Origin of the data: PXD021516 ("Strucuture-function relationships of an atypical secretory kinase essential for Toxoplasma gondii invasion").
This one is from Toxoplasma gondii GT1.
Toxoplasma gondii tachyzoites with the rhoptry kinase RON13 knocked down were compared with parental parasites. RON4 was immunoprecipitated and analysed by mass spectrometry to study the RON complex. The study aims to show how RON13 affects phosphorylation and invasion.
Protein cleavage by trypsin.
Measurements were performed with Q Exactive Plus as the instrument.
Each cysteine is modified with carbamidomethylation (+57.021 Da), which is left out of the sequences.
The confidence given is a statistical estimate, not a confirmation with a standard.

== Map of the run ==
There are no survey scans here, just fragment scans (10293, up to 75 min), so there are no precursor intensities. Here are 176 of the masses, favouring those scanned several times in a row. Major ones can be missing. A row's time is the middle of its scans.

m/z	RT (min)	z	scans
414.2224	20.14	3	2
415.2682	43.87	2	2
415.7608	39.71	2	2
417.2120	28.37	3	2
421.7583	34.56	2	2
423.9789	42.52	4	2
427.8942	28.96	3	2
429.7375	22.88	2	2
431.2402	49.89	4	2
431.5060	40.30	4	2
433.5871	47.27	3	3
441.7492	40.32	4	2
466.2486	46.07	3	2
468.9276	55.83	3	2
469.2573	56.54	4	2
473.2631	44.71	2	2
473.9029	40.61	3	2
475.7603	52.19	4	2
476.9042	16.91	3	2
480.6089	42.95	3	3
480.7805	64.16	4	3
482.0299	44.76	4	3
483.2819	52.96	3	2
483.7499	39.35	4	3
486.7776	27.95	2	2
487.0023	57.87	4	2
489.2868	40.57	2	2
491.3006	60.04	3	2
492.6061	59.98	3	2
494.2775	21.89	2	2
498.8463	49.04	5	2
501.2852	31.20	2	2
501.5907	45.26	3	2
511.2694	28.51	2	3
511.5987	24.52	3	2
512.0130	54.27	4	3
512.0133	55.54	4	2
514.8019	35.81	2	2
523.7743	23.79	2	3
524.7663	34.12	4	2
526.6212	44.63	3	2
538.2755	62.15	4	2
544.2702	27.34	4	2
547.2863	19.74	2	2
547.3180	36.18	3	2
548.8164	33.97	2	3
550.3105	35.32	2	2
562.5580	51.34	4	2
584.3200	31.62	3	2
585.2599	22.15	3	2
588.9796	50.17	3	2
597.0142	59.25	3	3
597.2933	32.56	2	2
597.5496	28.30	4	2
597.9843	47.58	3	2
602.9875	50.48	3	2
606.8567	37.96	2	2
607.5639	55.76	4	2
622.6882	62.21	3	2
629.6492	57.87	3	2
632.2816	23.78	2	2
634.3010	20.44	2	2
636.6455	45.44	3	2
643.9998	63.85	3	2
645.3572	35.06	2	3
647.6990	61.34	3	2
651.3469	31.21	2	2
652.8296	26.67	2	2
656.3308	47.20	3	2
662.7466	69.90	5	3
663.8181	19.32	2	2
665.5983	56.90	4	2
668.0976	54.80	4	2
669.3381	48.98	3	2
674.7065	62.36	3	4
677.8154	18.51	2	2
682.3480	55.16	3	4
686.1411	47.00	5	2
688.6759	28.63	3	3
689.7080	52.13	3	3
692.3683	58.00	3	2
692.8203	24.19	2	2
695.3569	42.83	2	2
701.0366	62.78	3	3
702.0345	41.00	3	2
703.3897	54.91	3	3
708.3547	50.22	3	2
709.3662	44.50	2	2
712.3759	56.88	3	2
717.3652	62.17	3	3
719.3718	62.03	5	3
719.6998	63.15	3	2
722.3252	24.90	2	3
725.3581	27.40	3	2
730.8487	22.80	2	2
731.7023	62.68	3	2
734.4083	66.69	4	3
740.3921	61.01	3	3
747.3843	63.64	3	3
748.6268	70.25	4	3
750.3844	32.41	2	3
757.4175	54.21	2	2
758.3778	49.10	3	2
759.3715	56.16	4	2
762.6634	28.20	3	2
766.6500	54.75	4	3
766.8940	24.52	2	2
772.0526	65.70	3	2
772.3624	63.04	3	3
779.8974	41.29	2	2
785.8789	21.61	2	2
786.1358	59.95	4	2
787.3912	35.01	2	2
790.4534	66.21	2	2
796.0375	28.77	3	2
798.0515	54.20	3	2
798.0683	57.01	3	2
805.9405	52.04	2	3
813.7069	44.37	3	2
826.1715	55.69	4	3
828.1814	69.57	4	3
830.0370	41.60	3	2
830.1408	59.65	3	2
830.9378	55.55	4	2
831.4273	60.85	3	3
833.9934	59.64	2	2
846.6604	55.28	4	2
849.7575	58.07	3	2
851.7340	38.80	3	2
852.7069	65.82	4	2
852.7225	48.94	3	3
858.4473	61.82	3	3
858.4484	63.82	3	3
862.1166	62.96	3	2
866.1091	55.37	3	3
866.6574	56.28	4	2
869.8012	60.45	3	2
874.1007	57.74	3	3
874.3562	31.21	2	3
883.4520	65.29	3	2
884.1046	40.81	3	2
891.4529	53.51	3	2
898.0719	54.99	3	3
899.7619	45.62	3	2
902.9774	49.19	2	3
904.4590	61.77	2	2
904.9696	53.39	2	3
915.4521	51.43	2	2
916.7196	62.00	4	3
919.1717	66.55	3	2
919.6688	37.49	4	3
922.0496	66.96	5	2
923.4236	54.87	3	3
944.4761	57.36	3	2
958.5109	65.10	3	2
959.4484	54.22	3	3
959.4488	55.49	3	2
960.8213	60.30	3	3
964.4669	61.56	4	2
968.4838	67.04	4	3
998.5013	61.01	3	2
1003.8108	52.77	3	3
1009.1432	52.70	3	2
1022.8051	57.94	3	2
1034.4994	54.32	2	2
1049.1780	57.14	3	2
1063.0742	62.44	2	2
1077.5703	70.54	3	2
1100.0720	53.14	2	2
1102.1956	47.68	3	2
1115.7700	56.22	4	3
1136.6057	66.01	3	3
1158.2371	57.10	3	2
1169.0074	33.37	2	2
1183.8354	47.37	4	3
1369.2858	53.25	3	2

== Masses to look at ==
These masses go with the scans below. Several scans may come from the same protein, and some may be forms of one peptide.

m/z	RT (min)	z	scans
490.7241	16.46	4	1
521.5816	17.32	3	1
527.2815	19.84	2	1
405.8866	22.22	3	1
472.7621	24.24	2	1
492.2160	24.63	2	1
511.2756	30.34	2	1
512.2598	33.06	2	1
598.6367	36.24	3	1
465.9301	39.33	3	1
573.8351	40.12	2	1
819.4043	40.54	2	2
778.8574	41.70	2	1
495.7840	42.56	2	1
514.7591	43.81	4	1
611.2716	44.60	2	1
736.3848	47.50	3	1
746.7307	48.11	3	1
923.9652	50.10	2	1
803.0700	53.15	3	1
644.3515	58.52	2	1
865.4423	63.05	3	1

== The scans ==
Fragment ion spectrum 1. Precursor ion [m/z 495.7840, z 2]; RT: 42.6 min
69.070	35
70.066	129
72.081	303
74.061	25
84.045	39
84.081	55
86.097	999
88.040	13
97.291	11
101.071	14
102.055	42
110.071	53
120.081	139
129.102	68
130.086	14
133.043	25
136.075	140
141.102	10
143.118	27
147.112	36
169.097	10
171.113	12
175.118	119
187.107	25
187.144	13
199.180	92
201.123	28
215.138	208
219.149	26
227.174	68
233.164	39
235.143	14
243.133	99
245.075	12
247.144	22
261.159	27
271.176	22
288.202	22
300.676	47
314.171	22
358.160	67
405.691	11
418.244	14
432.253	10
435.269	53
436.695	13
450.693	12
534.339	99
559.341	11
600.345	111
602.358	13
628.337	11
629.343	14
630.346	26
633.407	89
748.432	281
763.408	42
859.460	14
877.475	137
Possible peptides:
1. IEDVVFLR (secure)
From: Putative aminopeptidase N (TGGT1_224350A, S7WBR7)
Fragment annotation: {"72.081": "imm(V)", "84.045": "imm(E-H2O)", "86.097": "imm(L/I)", "88.040": "imm(D)", "102.055": "imm(E)", "120.081": "imm(F)", "175.118": "y1", "215.138": "a2", "219.149": "VF-CO internal", "233.164": "FL-CO internal", "243.133": "b2", "245.075": "ED internal", "247.144": "VF internal", "261.159": "FL internal", "271.176": "y2-NH3", "288.202": "y2", "314.171": "DVV internal", "358.160": "b3", "418.244": "y3-NH3", "435.269": "y3", "534.339": "y4", "633.407": "y5", "748.432": "y6", "859.460": "y7-H2O", "877.475": "y7"}

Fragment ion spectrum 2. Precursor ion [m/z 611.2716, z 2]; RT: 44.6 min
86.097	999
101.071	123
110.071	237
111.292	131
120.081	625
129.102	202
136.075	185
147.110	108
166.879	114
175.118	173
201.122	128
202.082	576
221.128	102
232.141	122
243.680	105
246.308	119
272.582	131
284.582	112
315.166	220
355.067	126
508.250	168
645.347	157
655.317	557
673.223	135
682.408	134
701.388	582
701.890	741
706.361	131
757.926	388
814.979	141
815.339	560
Possible peptides:
1. TGTFCFFEGR (secure)
From: K Homology domain-containing protein (TGGT1_209210, S7UJE4)
Fragment annotation: {"120.081": "imm(F)", "175.118": "y1", "232.141": "y2", "508.250": "y4", "655.317": "y5"}

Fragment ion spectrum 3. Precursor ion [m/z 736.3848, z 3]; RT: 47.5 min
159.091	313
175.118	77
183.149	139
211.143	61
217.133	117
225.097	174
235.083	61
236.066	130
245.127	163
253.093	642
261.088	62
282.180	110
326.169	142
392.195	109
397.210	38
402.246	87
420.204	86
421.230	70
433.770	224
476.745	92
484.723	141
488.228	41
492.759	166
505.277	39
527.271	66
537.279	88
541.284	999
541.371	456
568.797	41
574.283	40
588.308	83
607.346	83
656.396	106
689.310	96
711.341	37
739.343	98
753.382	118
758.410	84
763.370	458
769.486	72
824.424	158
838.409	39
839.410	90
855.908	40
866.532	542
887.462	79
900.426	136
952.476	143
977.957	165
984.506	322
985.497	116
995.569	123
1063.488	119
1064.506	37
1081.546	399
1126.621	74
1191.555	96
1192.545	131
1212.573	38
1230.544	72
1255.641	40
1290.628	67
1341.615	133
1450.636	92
Possible peptides:
1. LPDRDGVAQEMEPIDPLALK (secure)
From: Putative aminopeptidase N (TGGT1_224350A, S7WBR7)
Fragment annotation: {"183.149": "a2", "211.143": "b2", "282.180": "PLA internal", "326.169": "b3", "397.210": "DPLA internal", "433.770": "y8²⁺", "476.745": "b9²⁺", "541.371": "y5", "607.346": "PIDPLA internal", "656.396": "y6", "753.382": "b7", "769.486": "y7", "824.424": "b8", "866.532": "y8", "952.476": "b9", "995.569": "y9", "1064.506": "b10-NH3", "1081.546": "b10", "1126.621": "y10", "1212.573": "b11", "1255.641": "y11", "1341.615": "b12"}

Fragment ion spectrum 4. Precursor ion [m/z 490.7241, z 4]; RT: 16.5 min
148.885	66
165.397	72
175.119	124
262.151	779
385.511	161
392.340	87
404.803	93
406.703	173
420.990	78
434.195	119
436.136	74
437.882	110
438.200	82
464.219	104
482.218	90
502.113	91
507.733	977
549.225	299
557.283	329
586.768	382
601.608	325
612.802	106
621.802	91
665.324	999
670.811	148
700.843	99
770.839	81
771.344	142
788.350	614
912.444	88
Possible peptides:
1. GTSDEGTRRPDPAADGDSR (probable)
From: TFIIS N-terminal domain-containing protein (TGGT1_269710, S7V450)
Fragment annotation: {"175.119": "y1", "262.151": "y2", "434.195": "y4", "549.225": "y5", "586.768": "b11²⁺", "670.811": "b13²⁺", "788.350": "y8"}

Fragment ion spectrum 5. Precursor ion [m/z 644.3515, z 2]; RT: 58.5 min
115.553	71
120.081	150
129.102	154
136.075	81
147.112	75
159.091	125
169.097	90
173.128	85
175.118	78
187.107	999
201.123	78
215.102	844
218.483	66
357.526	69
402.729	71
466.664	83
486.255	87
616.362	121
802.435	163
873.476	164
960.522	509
Possible peptides:
1. DVLSAWLQEVK (secure)
From: Uncharacterized protein (TGGT1_268790, S7V4L0)
Fragment annotation: {"129.102": "y1-H2O", "147.112": "y1", "159.091": "imm(W)", "173.128": "LS-CO internal", "187.107": "a2", "201.123": "LS internal", "215.102": "b2", "486.255": "b5", "616.362": "y5", "802.435": "y6", "873.476": "y7", "960.522": "y8"}

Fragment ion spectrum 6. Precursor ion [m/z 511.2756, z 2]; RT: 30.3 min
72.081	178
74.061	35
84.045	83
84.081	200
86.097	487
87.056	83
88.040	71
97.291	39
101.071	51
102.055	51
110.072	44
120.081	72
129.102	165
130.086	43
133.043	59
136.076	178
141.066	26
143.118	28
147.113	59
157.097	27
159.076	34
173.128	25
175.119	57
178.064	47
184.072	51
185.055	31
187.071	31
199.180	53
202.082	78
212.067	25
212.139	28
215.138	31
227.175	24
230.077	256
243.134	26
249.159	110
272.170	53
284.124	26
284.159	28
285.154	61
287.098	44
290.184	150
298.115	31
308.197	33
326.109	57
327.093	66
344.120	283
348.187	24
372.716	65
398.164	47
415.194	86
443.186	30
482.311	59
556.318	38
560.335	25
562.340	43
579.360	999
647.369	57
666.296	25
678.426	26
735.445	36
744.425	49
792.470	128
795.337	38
Possible peptides:
1. NDGGVPPLPR (secure)
From: Apicoplast-associated thioredoxin family protein Atrx1 (TGGT1_312110, S7UTI6)
Fragment annotation: {"72.081": "imm(V)", "86.097": "imm(L/I)", "87.056": "a1", "88.040": "imm(D)", "129.102": "GV-CO internal", "157.097": "GV internal", "175.119": "y1", "202.082": "a2", "212.067": "b2-H2O", "230.077": "b2", "272.170": "y2", "287.098": "b3", "290.184": "y5²⁺", "308.197": "PPL internal", "326.109": "b4-H2O", "327.093": "b4-NH3", "344.120": "b4", "415.194": "a5", "443.186": "b5", "482.311": "y4", "562.340": "y5-NH3", "579.360": "y5", "678.426": "y6", "735.445": "y7", "792.470": "y8"}

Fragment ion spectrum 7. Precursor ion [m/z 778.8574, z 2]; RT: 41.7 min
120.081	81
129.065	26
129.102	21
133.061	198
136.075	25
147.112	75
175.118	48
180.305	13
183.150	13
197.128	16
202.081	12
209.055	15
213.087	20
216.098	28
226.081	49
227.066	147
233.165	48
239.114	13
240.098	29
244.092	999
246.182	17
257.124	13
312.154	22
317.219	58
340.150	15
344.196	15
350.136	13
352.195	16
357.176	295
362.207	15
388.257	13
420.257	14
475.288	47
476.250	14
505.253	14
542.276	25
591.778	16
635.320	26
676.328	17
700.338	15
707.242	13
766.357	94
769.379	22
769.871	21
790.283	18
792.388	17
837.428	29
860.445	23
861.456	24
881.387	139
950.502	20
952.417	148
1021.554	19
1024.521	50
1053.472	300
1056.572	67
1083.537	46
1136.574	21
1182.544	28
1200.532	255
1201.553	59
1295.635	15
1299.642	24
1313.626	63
Possible peptides:
1. DQLFTADMCSAAVK (secure)
From: Putative aminopeptidase N (TGGT1_224350A, S7WBR7)
Fragment annotation: {"120.081": "imm(F)", "129.102": "y1-H2O", "147.112": "y1", "216.098": "a2", "226.081": "b2-H2O", "227.066": "b2-NH3", "244.092": "b2", "246.182": "y2", "317.219": "y3", "340.150": "b3-NH3", "344.196": "LFT-H2O internal", "357.176": "b3", "362.207": "LFT internal", "388.257": "y4", "475.288": "y5", "591.778": "y11-H2O²⁺", "635.320": "y6", "676.328": "b6", "766.357": "y7", "881.387": "y8", "952.417": "y9", "1053.472": "y10", "1182.544": "y11-H2O", "1200.532": "y11", "1295.635": "y12-H2O", "1313.626": "y12"}

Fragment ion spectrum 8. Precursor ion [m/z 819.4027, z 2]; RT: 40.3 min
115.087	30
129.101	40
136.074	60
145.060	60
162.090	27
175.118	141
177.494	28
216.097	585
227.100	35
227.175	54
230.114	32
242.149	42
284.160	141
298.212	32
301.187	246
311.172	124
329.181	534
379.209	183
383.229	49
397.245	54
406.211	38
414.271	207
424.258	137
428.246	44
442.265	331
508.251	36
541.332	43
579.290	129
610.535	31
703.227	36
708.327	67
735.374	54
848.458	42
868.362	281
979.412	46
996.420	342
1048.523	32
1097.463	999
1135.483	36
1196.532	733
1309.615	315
Possible peptides:
1. SGALLVTQCEAEGFR (secure)
From: Putative aminopeptidase N (TGGT1_224350A, S7WBR7)
Fragment annotation: {"145.060": "b2", "175.118": "y1", "216.097": "b3", "227.175": "LL internal", "230.114": "TQ internal", "242.149": "GAL internal", "298.212": "ALL internal", "301.187": "a4", "311.172": "b4-H2O", "329.181": "b4", "379.209": "y3", "414.271": "a5", "424.258": "b5-H2O", "442.265": "b5", "508.251": "y4", "541.332": "b6", "579.290": "y5", "708.327": "y6", "868.362": "y7", "996.420": "y8", "1097.463": "y9", "1196.532": "y10", "1309.615": "y11"}

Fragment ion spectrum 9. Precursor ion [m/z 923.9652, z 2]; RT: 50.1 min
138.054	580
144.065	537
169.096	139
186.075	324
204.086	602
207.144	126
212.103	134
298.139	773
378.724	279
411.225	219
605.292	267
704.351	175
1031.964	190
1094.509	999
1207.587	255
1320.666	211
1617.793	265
Possible peptides:
1. QTPAELLGDAFVSGEGQK (probable)
From: Apicoplast-associated thioredoxin family protein Atrx1 (TGGT1_312110, S7UTI6)
Fragment annotation: {"212.103": "b2-H2O", "298.139": "PAE internal", "605.292": "y6", "704.351": "y7", "1094.509": "y11", "1207.587": "y12", "1320.666": "y13", "1617.793": "y16"}

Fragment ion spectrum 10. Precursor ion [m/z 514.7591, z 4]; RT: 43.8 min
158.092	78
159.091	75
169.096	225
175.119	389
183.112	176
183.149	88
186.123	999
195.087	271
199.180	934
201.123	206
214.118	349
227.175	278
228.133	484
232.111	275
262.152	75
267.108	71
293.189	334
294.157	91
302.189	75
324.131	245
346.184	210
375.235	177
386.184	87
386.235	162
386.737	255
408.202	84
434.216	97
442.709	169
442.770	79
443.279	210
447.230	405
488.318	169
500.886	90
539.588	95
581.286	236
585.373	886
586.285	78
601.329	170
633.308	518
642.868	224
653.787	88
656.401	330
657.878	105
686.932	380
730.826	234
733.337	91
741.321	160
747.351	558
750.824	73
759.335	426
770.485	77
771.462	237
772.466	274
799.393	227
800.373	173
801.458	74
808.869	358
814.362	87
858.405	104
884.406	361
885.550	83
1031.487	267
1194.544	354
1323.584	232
Possible peptides:
1. ILNVVGHEYFHNWTGNR (secure)
From: Putative aminopeptidase N (TGGT1_224350A, S7WBR7)
Fragment annotation: {"158.092": "y1-NH3", "159.091": "imm(W)", "175.119": "y1", "186.123": "NV-CO internal", "195.087": "GH internal", "199.180": "a2", "214.118": "NV internal", "227.175": "b2", "228.133": "LN internal", "267.108": "HE internal", "294.157": "VGH internal", "324.131": "GHE internal", "346.184": "y3", "442.709": "y7²⁺", "447.230": "y4", "633.308": "y5", "653.787": "y10-NH3²⁺", "730.826": "y11²⁺", "747.351": "y6", "750.824": "y12-NH3²⁺", "759.335": "y12²⁺", "808.869": "y13²⁺", "858.405": "y14²⁺", "884.406": "y7", "1031.487": "y8", "1194.544": "y9", "1323.584": "y10"}

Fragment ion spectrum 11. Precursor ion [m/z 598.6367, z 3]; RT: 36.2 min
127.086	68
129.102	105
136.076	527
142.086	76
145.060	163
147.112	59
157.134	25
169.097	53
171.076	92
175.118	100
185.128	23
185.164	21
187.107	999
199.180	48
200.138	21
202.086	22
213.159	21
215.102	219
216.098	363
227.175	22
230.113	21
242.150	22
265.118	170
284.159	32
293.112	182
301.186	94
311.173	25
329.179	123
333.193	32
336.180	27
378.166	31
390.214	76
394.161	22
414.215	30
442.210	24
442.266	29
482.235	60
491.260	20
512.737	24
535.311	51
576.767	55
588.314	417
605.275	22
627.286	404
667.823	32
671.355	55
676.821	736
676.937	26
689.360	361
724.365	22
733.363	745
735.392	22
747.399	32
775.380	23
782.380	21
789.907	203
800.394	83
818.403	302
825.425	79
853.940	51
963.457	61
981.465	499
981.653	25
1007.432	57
Compared with scan 8, this peptide measures about 156.10 Da heavier. Recurring here: scan 8's b2, b3, b4, b5 and y1. Moved by the same mass: that scan's y3 to 535.311 (y4 here), y5 to 735.392 (y6 here).
Possible peptides:
1. SGALLVTQCEAEGFRR (secure)
From: Putative aminopeptidase N (TGGT1_224350A, S7WBR7)
Fragment annotation: {"145.060": "b2", "175.118": "y1", "216.098": "b3", "242.150": "GAL internal", "301.186": "a4", "311.173": "b4-H2O", "329.179": "b4", "442.266": "b5", "512.737": "y8²⁺", "535.311": "y4", "576.767": "y9²⁺", "627.286": "y10²⁺", "667.823": "y11-H2O²⁺", "676.821": "y11²⁺", "724.365": "y12-H2O²⁺", "733.363": "y12²⁺", "735.392": "y6", "789.907": "y13²⁺", "825.425": "y14²⁺", "853.940": "y15²⁺", "1007.432": "y8-NH3"}

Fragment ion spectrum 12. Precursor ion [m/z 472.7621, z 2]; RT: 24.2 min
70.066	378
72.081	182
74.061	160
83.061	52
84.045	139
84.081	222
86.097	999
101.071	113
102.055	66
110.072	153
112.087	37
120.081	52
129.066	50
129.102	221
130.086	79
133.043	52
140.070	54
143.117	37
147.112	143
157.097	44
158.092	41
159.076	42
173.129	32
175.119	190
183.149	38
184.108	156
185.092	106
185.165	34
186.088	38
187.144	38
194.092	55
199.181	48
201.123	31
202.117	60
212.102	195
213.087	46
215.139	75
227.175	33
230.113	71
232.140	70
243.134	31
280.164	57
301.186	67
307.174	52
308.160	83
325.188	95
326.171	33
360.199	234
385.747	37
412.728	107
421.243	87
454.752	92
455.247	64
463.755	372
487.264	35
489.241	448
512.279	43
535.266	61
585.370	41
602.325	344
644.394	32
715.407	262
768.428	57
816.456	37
Possible peptides:
1. QTLLEQGR (secure)
From: Putative aminopeptidase N (TGGT1_224350A, S7WBR7)
Fragment annotation: {"74.061": "imm(T)", "84.045": "imm(E-H2O)", "86.097": "imm(L/I)", "101.071": "a1", "102.055": "imm(E)", "112.087": "imm(R-NH3)", "158.092": "y1-NH3", "175.119": "y1", "186.088": "QG internal", "187.144": "TL-CO internal", "199.181": "LL-CO internal", "202.117": "a2", "212.102": "b2-H2O", "213.087": "b2-NH3", "215.139": "TL internal", "227.175": "LL internal", "230.113": "b2", "232.140": "y2", "243.134": "LE internal", "325.188": "b3-H2O", "326.171": "b3-NH3", "360.199": "y3", "463.755": "precursor-H2O²⁺", "489.241": "y4", "602.325": "y5", "715.407": "y6", "816.456": "y7"}

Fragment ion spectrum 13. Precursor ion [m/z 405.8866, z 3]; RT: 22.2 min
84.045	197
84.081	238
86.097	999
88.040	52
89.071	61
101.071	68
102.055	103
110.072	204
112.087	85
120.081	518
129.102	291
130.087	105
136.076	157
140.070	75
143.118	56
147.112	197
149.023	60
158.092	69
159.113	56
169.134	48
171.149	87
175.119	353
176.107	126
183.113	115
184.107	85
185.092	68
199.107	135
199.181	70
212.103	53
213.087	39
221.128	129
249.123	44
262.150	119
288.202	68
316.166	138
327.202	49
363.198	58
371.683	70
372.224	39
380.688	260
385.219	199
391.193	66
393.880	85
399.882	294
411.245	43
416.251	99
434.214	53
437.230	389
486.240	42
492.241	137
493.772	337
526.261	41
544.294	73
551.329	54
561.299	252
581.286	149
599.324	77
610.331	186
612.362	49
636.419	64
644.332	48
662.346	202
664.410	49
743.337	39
Possible peptides:
1. QTLLEQGRDR (secure)
From: Putative aminopeptidase N (TGGT1_224350A, S7WBR7)
Fragment annotation: {"84.045": "imm(E-H2O)", "86.097": "imm(L/I)", "88.040": "imm(D)", "101.071": "a1", "102.055": "imm(E)", "112.087": "imm(R-NH3)", "158.092": "y1-NH3", "175.119": "y1", "212.103": "b2-H2O", "213.087": "b2-NH3", "316.166": "y5²⁺", "363.198": "y9³⁺", "371.683": "y6-H2O²⁺", "380.688": "y6²⁺", "399.882": "precursor-H2O³⁺", "437.230": "y7²⁺", "486.240": "y4-NH3", "493.772": "y8²⁺", "544.294": "y9²⁺", "743.337": "y6-NH3"}

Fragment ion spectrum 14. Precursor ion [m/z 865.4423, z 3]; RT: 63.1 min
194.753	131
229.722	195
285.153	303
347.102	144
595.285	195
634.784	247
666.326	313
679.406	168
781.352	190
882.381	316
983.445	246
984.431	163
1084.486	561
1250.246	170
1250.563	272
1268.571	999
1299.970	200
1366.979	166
Possible peptides:
1. GLNIFNAALLLADPSTTTDAEYQR (probable)
From: Putative aminopeptidase N (TGGT1_224350A, S7WBR7)
Fragment annotation: {"285.153": "b3", "595.285": "y4", "634.784": "y11²⁺", "666.326": "y5", "781.352": "y6", "882.381": "y7", "983.445": "y8", "1084.486": "y9", "1250.563": "y11-H2O", "1268.571": "y11"}

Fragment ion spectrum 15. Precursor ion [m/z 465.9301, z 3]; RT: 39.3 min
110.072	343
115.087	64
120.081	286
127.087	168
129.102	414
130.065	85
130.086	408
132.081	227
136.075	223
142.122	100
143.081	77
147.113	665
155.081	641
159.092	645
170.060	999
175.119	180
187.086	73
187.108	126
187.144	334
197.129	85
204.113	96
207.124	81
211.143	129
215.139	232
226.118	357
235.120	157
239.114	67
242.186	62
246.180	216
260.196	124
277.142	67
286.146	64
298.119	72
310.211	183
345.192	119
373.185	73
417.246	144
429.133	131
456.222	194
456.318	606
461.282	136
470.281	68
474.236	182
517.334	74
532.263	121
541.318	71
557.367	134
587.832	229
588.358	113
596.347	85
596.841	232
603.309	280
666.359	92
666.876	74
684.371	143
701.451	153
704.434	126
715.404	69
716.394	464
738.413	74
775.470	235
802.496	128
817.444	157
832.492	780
Possible peptides:
1. WQAAHTLASGLLK (secure)
From: Putative aminopeptidase N (TGGT1_224350A, S7WBR7)
Fragment annotation: {"110.072": "imm(H)", "129.102": "y1-H2O", "130.086": "y1-NH3", "147.113": "y1", "159.092": "imm(W)", "187.144": "y3²⁺", "242.186": "y2-H2O", "260.196": "y2", "298.119": "b2-NH3", "461.282": "y9-H2O²⁺", "470.281": "y9²⁺", "517.334": "y5", "541.318": "y11²⁺", "596.347": "y12-H2O²⁺", "596.841": "y12-NH3²⁺", "701.451": "y7", "802.496": "y8"}

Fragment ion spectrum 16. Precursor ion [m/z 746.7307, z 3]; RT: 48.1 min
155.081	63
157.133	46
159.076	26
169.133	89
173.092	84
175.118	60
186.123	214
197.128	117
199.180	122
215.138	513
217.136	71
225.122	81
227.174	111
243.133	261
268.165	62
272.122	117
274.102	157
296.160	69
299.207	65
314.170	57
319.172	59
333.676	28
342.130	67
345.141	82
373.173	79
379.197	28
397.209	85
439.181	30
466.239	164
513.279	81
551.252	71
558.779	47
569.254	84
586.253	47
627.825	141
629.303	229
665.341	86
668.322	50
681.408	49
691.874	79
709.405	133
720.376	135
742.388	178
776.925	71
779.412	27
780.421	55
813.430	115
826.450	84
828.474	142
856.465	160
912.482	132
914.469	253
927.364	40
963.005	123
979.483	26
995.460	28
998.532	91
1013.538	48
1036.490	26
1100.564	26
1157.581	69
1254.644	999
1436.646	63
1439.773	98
Possible peptides:
1. ELATGDVLGKPGSVTALYFSGR (secure)
From: Apicoplast-associated thioredoxin family protein Atrx1 (TGGT1_312110, S7UTI6)
Fragment annotation: {"155.081": "PG internal", "159.076": "TG internal", "173.092": "AT internal", "175.118": "y1", "186.123": "GK internal", "215.138": "a2", "225.122": "b2-H2O", "243.133": "b2", "272.122": "GDV internal", "274.102": "TGD internal", "296.160": "b3-H2O", "299.207": "LGK internal", "314.170": "b3", "319.172": "y3", "345.141": "ATGD internal", "373.173": "TGDV internal", "397.209": "b4-H2O", "466.239": "y4", "569.254": "b6-H2O", "627.825": "y12²⁺", "629.303": "y5", "668.322": "b7-H2O", "691.874": "y13²⁺", "720.376": "y14²⁺", "742.388": "y6", "776.925": "y15²⁺", "813.430": "y7", "826.450": "y16²⁺", "912.482": "y18²⁺", "914.469": "y8", "963.005": "y19²⁺", "998.532": "y20²⁺", "1013.538": "y9", "1100.564": "y10", "1157.581": "y11", "1254.644": "y12", "1439.773": "y14"}

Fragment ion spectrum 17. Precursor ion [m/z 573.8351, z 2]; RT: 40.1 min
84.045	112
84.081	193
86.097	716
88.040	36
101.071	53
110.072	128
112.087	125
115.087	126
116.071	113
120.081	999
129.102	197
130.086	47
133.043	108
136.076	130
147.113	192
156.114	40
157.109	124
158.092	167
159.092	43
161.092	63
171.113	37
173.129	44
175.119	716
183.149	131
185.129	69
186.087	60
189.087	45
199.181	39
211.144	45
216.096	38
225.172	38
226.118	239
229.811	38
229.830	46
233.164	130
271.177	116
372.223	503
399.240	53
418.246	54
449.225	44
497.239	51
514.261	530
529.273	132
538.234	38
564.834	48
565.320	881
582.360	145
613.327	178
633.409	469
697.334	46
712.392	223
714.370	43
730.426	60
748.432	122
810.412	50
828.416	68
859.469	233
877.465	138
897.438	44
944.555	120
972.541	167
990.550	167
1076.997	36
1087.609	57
Relative to scan 1, this peptide measures about 156.10 Da heavier. Shared peaks include scan 1's y1, y5, y6 and y7. Moved by the same mass: scan 1's b2 to 399.240 (b3 here), b3 to 514.261 (b4 here).
Possible peptides:
1. RIEDVVFLR (secure)
From: Putative aminopeptidase N (TGGT1_224350A, S7WBR7)
Fragment annotation: {"84.045": "imm(E-H2O)", "86.097": "imm(L/I)", "88.040": "imm(D)", "112.087": "imm(R-NH3)", "120.081": "imm(F)", "157.109": "y1-H2O", "158.092": "y1-NH3", "175.119": "y1", "271.177": "y2-NH3", "399.240": "b3", "418.246": "y3-NH3", "497.239": "b4-NH3", "514.261": "b4", "564.834": "precursor-H2O²⁺", "565.320": "precursor-NH3²⁺", "613.327": "b5", "633.409": "y5", "712.392": "b6", "730.426": "y6-H2O", "748.432": "y6", "859.469": "b7", "877.465": "y7", "944.555": "a8", "972.541": "b8", "990.550": "y8"}

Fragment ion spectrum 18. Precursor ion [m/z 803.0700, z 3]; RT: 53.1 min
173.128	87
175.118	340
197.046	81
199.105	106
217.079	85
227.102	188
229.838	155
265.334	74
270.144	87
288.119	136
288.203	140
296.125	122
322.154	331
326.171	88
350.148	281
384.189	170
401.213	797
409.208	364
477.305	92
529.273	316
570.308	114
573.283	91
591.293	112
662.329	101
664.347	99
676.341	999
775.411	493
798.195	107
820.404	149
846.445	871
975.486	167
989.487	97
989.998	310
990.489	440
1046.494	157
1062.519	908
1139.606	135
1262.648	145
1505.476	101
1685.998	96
Possible peptides:
1. WYLQAGTPEVTVSEAVFQPER (secure)
From: Putative aminopeptidase N (TGGT1_224350A, S7WBR7)
Fragment annotation: {"175.118": "y1", "199.105": "TP internal", "227.102": "PE internal", "288.119": "SEA internal", "322.154": "a2", "326.171": "PEV internal", "350.148": "b2", "384.189": "y3-NH3", "401.213": "y3", "529.273": "y4", "573.283": "b4-H2O", "591.293": "b4", "662.329": "b5", "676.341": "y5", "775.411": "y6", "820.404": "b7", "846.445": "y7", "975.486": "y8", "1046.494": "b9", "1062.519": "y9", "1262.648": "y11"}

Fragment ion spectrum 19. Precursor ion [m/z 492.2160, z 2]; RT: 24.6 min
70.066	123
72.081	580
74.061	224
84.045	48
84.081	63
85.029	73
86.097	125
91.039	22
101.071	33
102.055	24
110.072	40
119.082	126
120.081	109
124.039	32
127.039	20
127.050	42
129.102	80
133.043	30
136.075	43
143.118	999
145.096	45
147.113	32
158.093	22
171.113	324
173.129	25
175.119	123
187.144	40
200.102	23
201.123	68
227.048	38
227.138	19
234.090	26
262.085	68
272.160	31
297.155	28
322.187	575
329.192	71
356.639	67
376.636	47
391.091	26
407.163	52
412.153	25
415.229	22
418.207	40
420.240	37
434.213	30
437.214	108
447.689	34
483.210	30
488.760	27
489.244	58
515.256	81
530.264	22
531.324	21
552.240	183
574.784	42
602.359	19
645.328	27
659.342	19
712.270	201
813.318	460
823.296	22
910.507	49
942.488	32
Possible peptides:
1. AVTCDDFR (secure)
From: Putative aminopeptidase N (TGGT1_224350A, S7WBR7)
Fragment annotation: {"72.081": "imm(V)", "74.061": "imm(T)", "120.081": "imm(F)", "133.043": "imm(C(cam))", "143.118": "a2", "158.093": "y1-NH3", "171.113": "b2", "173.129": "VT-CO internal", "175.119": "y1", "201.123": "VT internal", "234.090": "TC-CO internal", "262.085": "TC internal", "272.160": "b3", "322.187": "y2", "356.639": "y5²⁺", "391.091": "CDD internal", "407.163": "y6²⁺", "437.214": "y3", "447.689": "y7-H2O²⁺", "483.210": "precursor-H2O²⁺", "552.240": "y4", "712.270": "y5", "813.318": "y6"}

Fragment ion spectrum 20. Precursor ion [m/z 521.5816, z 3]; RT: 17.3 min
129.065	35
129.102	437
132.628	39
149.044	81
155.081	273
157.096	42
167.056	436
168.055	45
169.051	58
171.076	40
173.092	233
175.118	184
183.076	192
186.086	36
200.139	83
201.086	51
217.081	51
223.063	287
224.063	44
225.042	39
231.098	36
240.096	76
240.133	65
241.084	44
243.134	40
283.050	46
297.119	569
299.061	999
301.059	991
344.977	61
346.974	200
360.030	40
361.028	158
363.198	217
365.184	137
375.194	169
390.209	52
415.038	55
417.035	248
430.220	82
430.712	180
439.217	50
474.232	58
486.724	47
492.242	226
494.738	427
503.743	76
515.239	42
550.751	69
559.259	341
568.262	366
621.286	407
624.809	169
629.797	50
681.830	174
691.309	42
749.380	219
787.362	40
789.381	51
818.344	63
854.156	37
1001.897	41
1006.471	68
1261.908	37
Possible peptides:
1. EANLEEQKEESTR (secure)
From: K Homology domain-containing protein (TGGT1_209210, S7UJE4)
Fragment annotation: {"173.092": "a2", "175.118": "y1", "183.076": "b2-H2O", "186.086": "AN internal", "201.086": "b2", "217.081": "ES internal", "243.134": "LE internal", "297.119": "b3-H2O", "363.198": "y3", "375.194": "y6²⁺", "430.220": "y7-H2O²⁺", "430.712": "y7-NH3²⁺", "439.217": "y7²⁺", "474.232": "y4-H2O", "492.242": "y4", "494.738": "y8-H2O²⁺", "503.743": "y8²⁺", "559.259": "y9-H2O²⁺", "568.262": "y9²⁺", "621.286": "y5", "624.809": "y10²⁺", "681.830": "y11²⁺", "749.380": "y6", "1006.471": "y8"}

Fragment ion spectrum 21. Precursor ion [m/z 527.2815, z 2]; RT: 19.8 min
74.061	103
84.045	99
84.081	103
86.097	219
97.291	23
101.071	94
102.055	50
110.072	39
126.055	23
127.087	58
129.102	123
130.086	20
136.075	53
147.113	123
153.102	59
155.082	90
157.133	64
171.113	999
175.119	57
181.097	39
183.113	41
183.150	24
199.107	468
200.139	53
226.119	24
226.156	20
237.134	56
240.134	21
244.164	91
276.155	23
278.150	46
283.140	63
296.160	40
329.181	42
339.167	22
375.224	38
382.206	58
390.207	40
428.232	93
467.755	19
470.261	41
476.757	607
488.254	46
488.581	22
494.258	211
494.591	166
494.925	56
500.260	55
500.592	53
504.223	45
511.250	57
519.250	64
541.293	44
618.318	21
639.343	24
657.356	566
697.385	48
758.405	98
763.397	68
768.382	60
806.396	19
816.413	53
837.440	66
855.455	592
Possible peptides:
1. TPPTPGQVEK (secure)
From: Putative aminopeptidase N (TGGT1_224350A, S7WBR7)
Fragment annotation: {"74.061": "a1", "84.045": "imm(E-H2O)", "84.081": "imm(K-NH3)", "101.071": "imm(Q)", "102.055": "imm(E)", "127.087": "PG-CO internal", "129.102": "y1-H2O", "130.086": "y1-NH3", "147.113": "y1", "155.082": "PG internal", "171.113": "a2", "181.097": "b2-H2O", "199.107": "b2", "276.155": "y2", "278.150": "b3-H2O", "283.140": "PGQ internal", "296.160": "b3", "329.181": "y6²⁺", "375.224": "y3", "382.206": "PGQV internal", "428.232": "y8²⁺", "467.755": "y9-H2O²⁺", "476.757": "y9²⁺", "494.258": "b5", "511.250": "PGQVE internal", "639.343": "y6-H2O", "657.356": "y6", "758.405": "y7", "837.440": "y8-H2O", "855.455": "y8"}

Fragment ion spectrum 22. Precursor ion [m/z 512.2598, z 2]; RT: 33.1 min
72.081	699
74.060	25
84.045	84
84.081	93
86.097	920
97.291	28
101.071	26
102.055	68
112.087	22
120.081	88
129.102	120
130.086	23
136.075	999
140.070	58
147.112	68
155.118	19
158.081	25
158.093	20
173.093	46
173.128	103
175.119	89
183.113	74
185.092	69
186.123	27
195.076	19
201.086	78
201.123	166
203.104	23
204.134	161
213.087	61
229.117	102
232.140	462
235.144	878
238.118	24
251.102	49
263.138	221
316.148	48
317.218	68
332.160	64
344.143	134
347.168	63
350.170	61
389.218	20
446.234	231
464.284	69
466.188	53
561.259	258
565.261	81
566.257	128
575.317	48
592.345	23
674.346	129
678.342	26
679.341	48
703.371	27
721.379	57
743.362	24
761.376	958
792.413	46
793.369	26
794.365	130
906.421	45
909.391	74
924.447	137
Possible peptides:
1. VYSLDVDGR (secure)
From: Putative aminopeptidase N (TGGT1_224350A, S7WBR7)
Fragment annotation: {"72.081": "imm(V)", "86.097": "imm(L/I)", "112.087": "imm(R-NH3)", "136.075": "imm(Y)", "158.093": "y1-NH3", "173.128": "SL-CO internal", "175.119": "y1", "183.113": "SL-H2O internal", "201.123": "SL internal", "229.117": "LD internal", "232.140": "y2", "235.144": "a2", "251.102": "YS internal", "263.138": "b2", "316.148": "SLD internal", "332.160": "b3-H2O", "347.168": "y3", "350.170": "b3", "446.234": "y4", "561.259": "y5", "674.346": "y6", "743.362": "y7-H2O", "761.376": "y7", "906.421": "y8-H2O", "924.447": "y8"}

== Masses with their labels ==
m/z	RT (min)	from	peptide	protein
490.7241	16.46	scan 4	GTSDEGTRRPDPAADGDSR	TFIIS N-terminal domain-containing protein (S7V450)
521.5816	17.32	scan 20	EANLEEQKEESTR	K Homology domain-containing protein (S7UJE4)
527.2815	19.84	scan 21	TPPTPGQVEK	Putative aminopeptidase N (S7WBR7)
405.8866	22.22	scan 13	QTLLEQGRDR	Putative aminopeptidase N (S7WBR7)
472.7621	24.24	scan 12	QTLLEQGR	Putative aminopeptidase N (S7WBR7)
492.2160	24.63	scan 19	AVTCDDFR	Putative aminopeptidase N (S7WBR7)
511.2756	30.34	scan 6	NDGGVPPLPR	Apicoplast-associated thioredoxin family protein Atrx1 (S7UTI6)
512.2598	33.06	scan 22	VYSLDVDGR	Putative aminopeptidase N (S7WBR7)
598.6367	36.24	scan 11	SGALLVTQCEAEGFRR	Putative aminopeptidase N (S7WBR7)
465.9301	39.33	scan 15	WQAAHTLASGLLK	Putative aminopeptidase N (S7WBR7)
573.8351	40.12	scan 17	RIEDVVFLR	Putative aminopeptidase N (S7WBR7)
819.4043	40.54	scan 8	SGALLVTQCEAEGFR	Putative aminopeptidase N (S7WBR7)
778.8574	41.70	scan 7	DQLFTADMCSAAVK	Putative aminopeptidase N (S7WBR7)
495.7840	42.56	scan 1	IEDVVFLR	Putative aminopeptidase N (S7WBR7)
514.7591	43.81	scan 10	ILNVVGHEYFHNWTGNR	Putative aminopeptidase N (S7WBR7)
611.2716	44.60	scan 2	TGTFCFFEGR	K Homology domain-containing protein (S7UJE4)
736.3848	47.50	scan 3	LPDRDGVAQEMEPIDPLALK	Putative aminopeptidase N (S7WBR7)
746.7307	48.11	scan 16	ELATGDVLGKPGSVTALYFSGR	Apicoplast-associated thioredoxin family protein Atrx1 (S7UTI6)
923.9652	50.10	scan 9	QTPAELLGDAFVSGEGQK	Apicoplast-associated thioredoxin family protein Atrx1 (S7UTI6)
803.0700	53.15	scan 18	WYLQAGTPEVTVSEAVFQPER	Putative aminopeptidase N (S7WBR7)
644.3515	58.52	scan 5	DVLSAWLQEVK	Uncharacterized protein (S7V4L0)
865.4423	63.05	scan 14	GLNIFNAALLLADPSTTTDAEYQR	Putative aminopeptidase N (S7WBR7)

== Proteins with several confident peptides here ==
- Scans 1, 3, 7, 8, 10, 11, 12, 13, 14, 15, 17, 18, 19, 21 and 22: 15 peptides of Putative aminopeptidase N (TGGT1_224350A, S7WBR7). These scans cover residues 602-610, 648-663, 805-845, 865-887, 953-960, 977-997, 1008-1017, 1099-1111, 1140-1149 and 1158-1177 of its 1219 residues.
- Scans 2 and 20: 2 peptides of K Homology domain-containing protein (TGGT1_209210, S7UJE4). These scans cover residues 552-564 and 676-685 of its 1492 residues.
- Scans 6, 9 and 16: 3 peptides of Apicoplast-associated thioredoxin family protein Atrx1 (TGGT1_312110, S7UTI6). These scans cover residues 373-394, 508-525 and 700-709 of its 790 residues.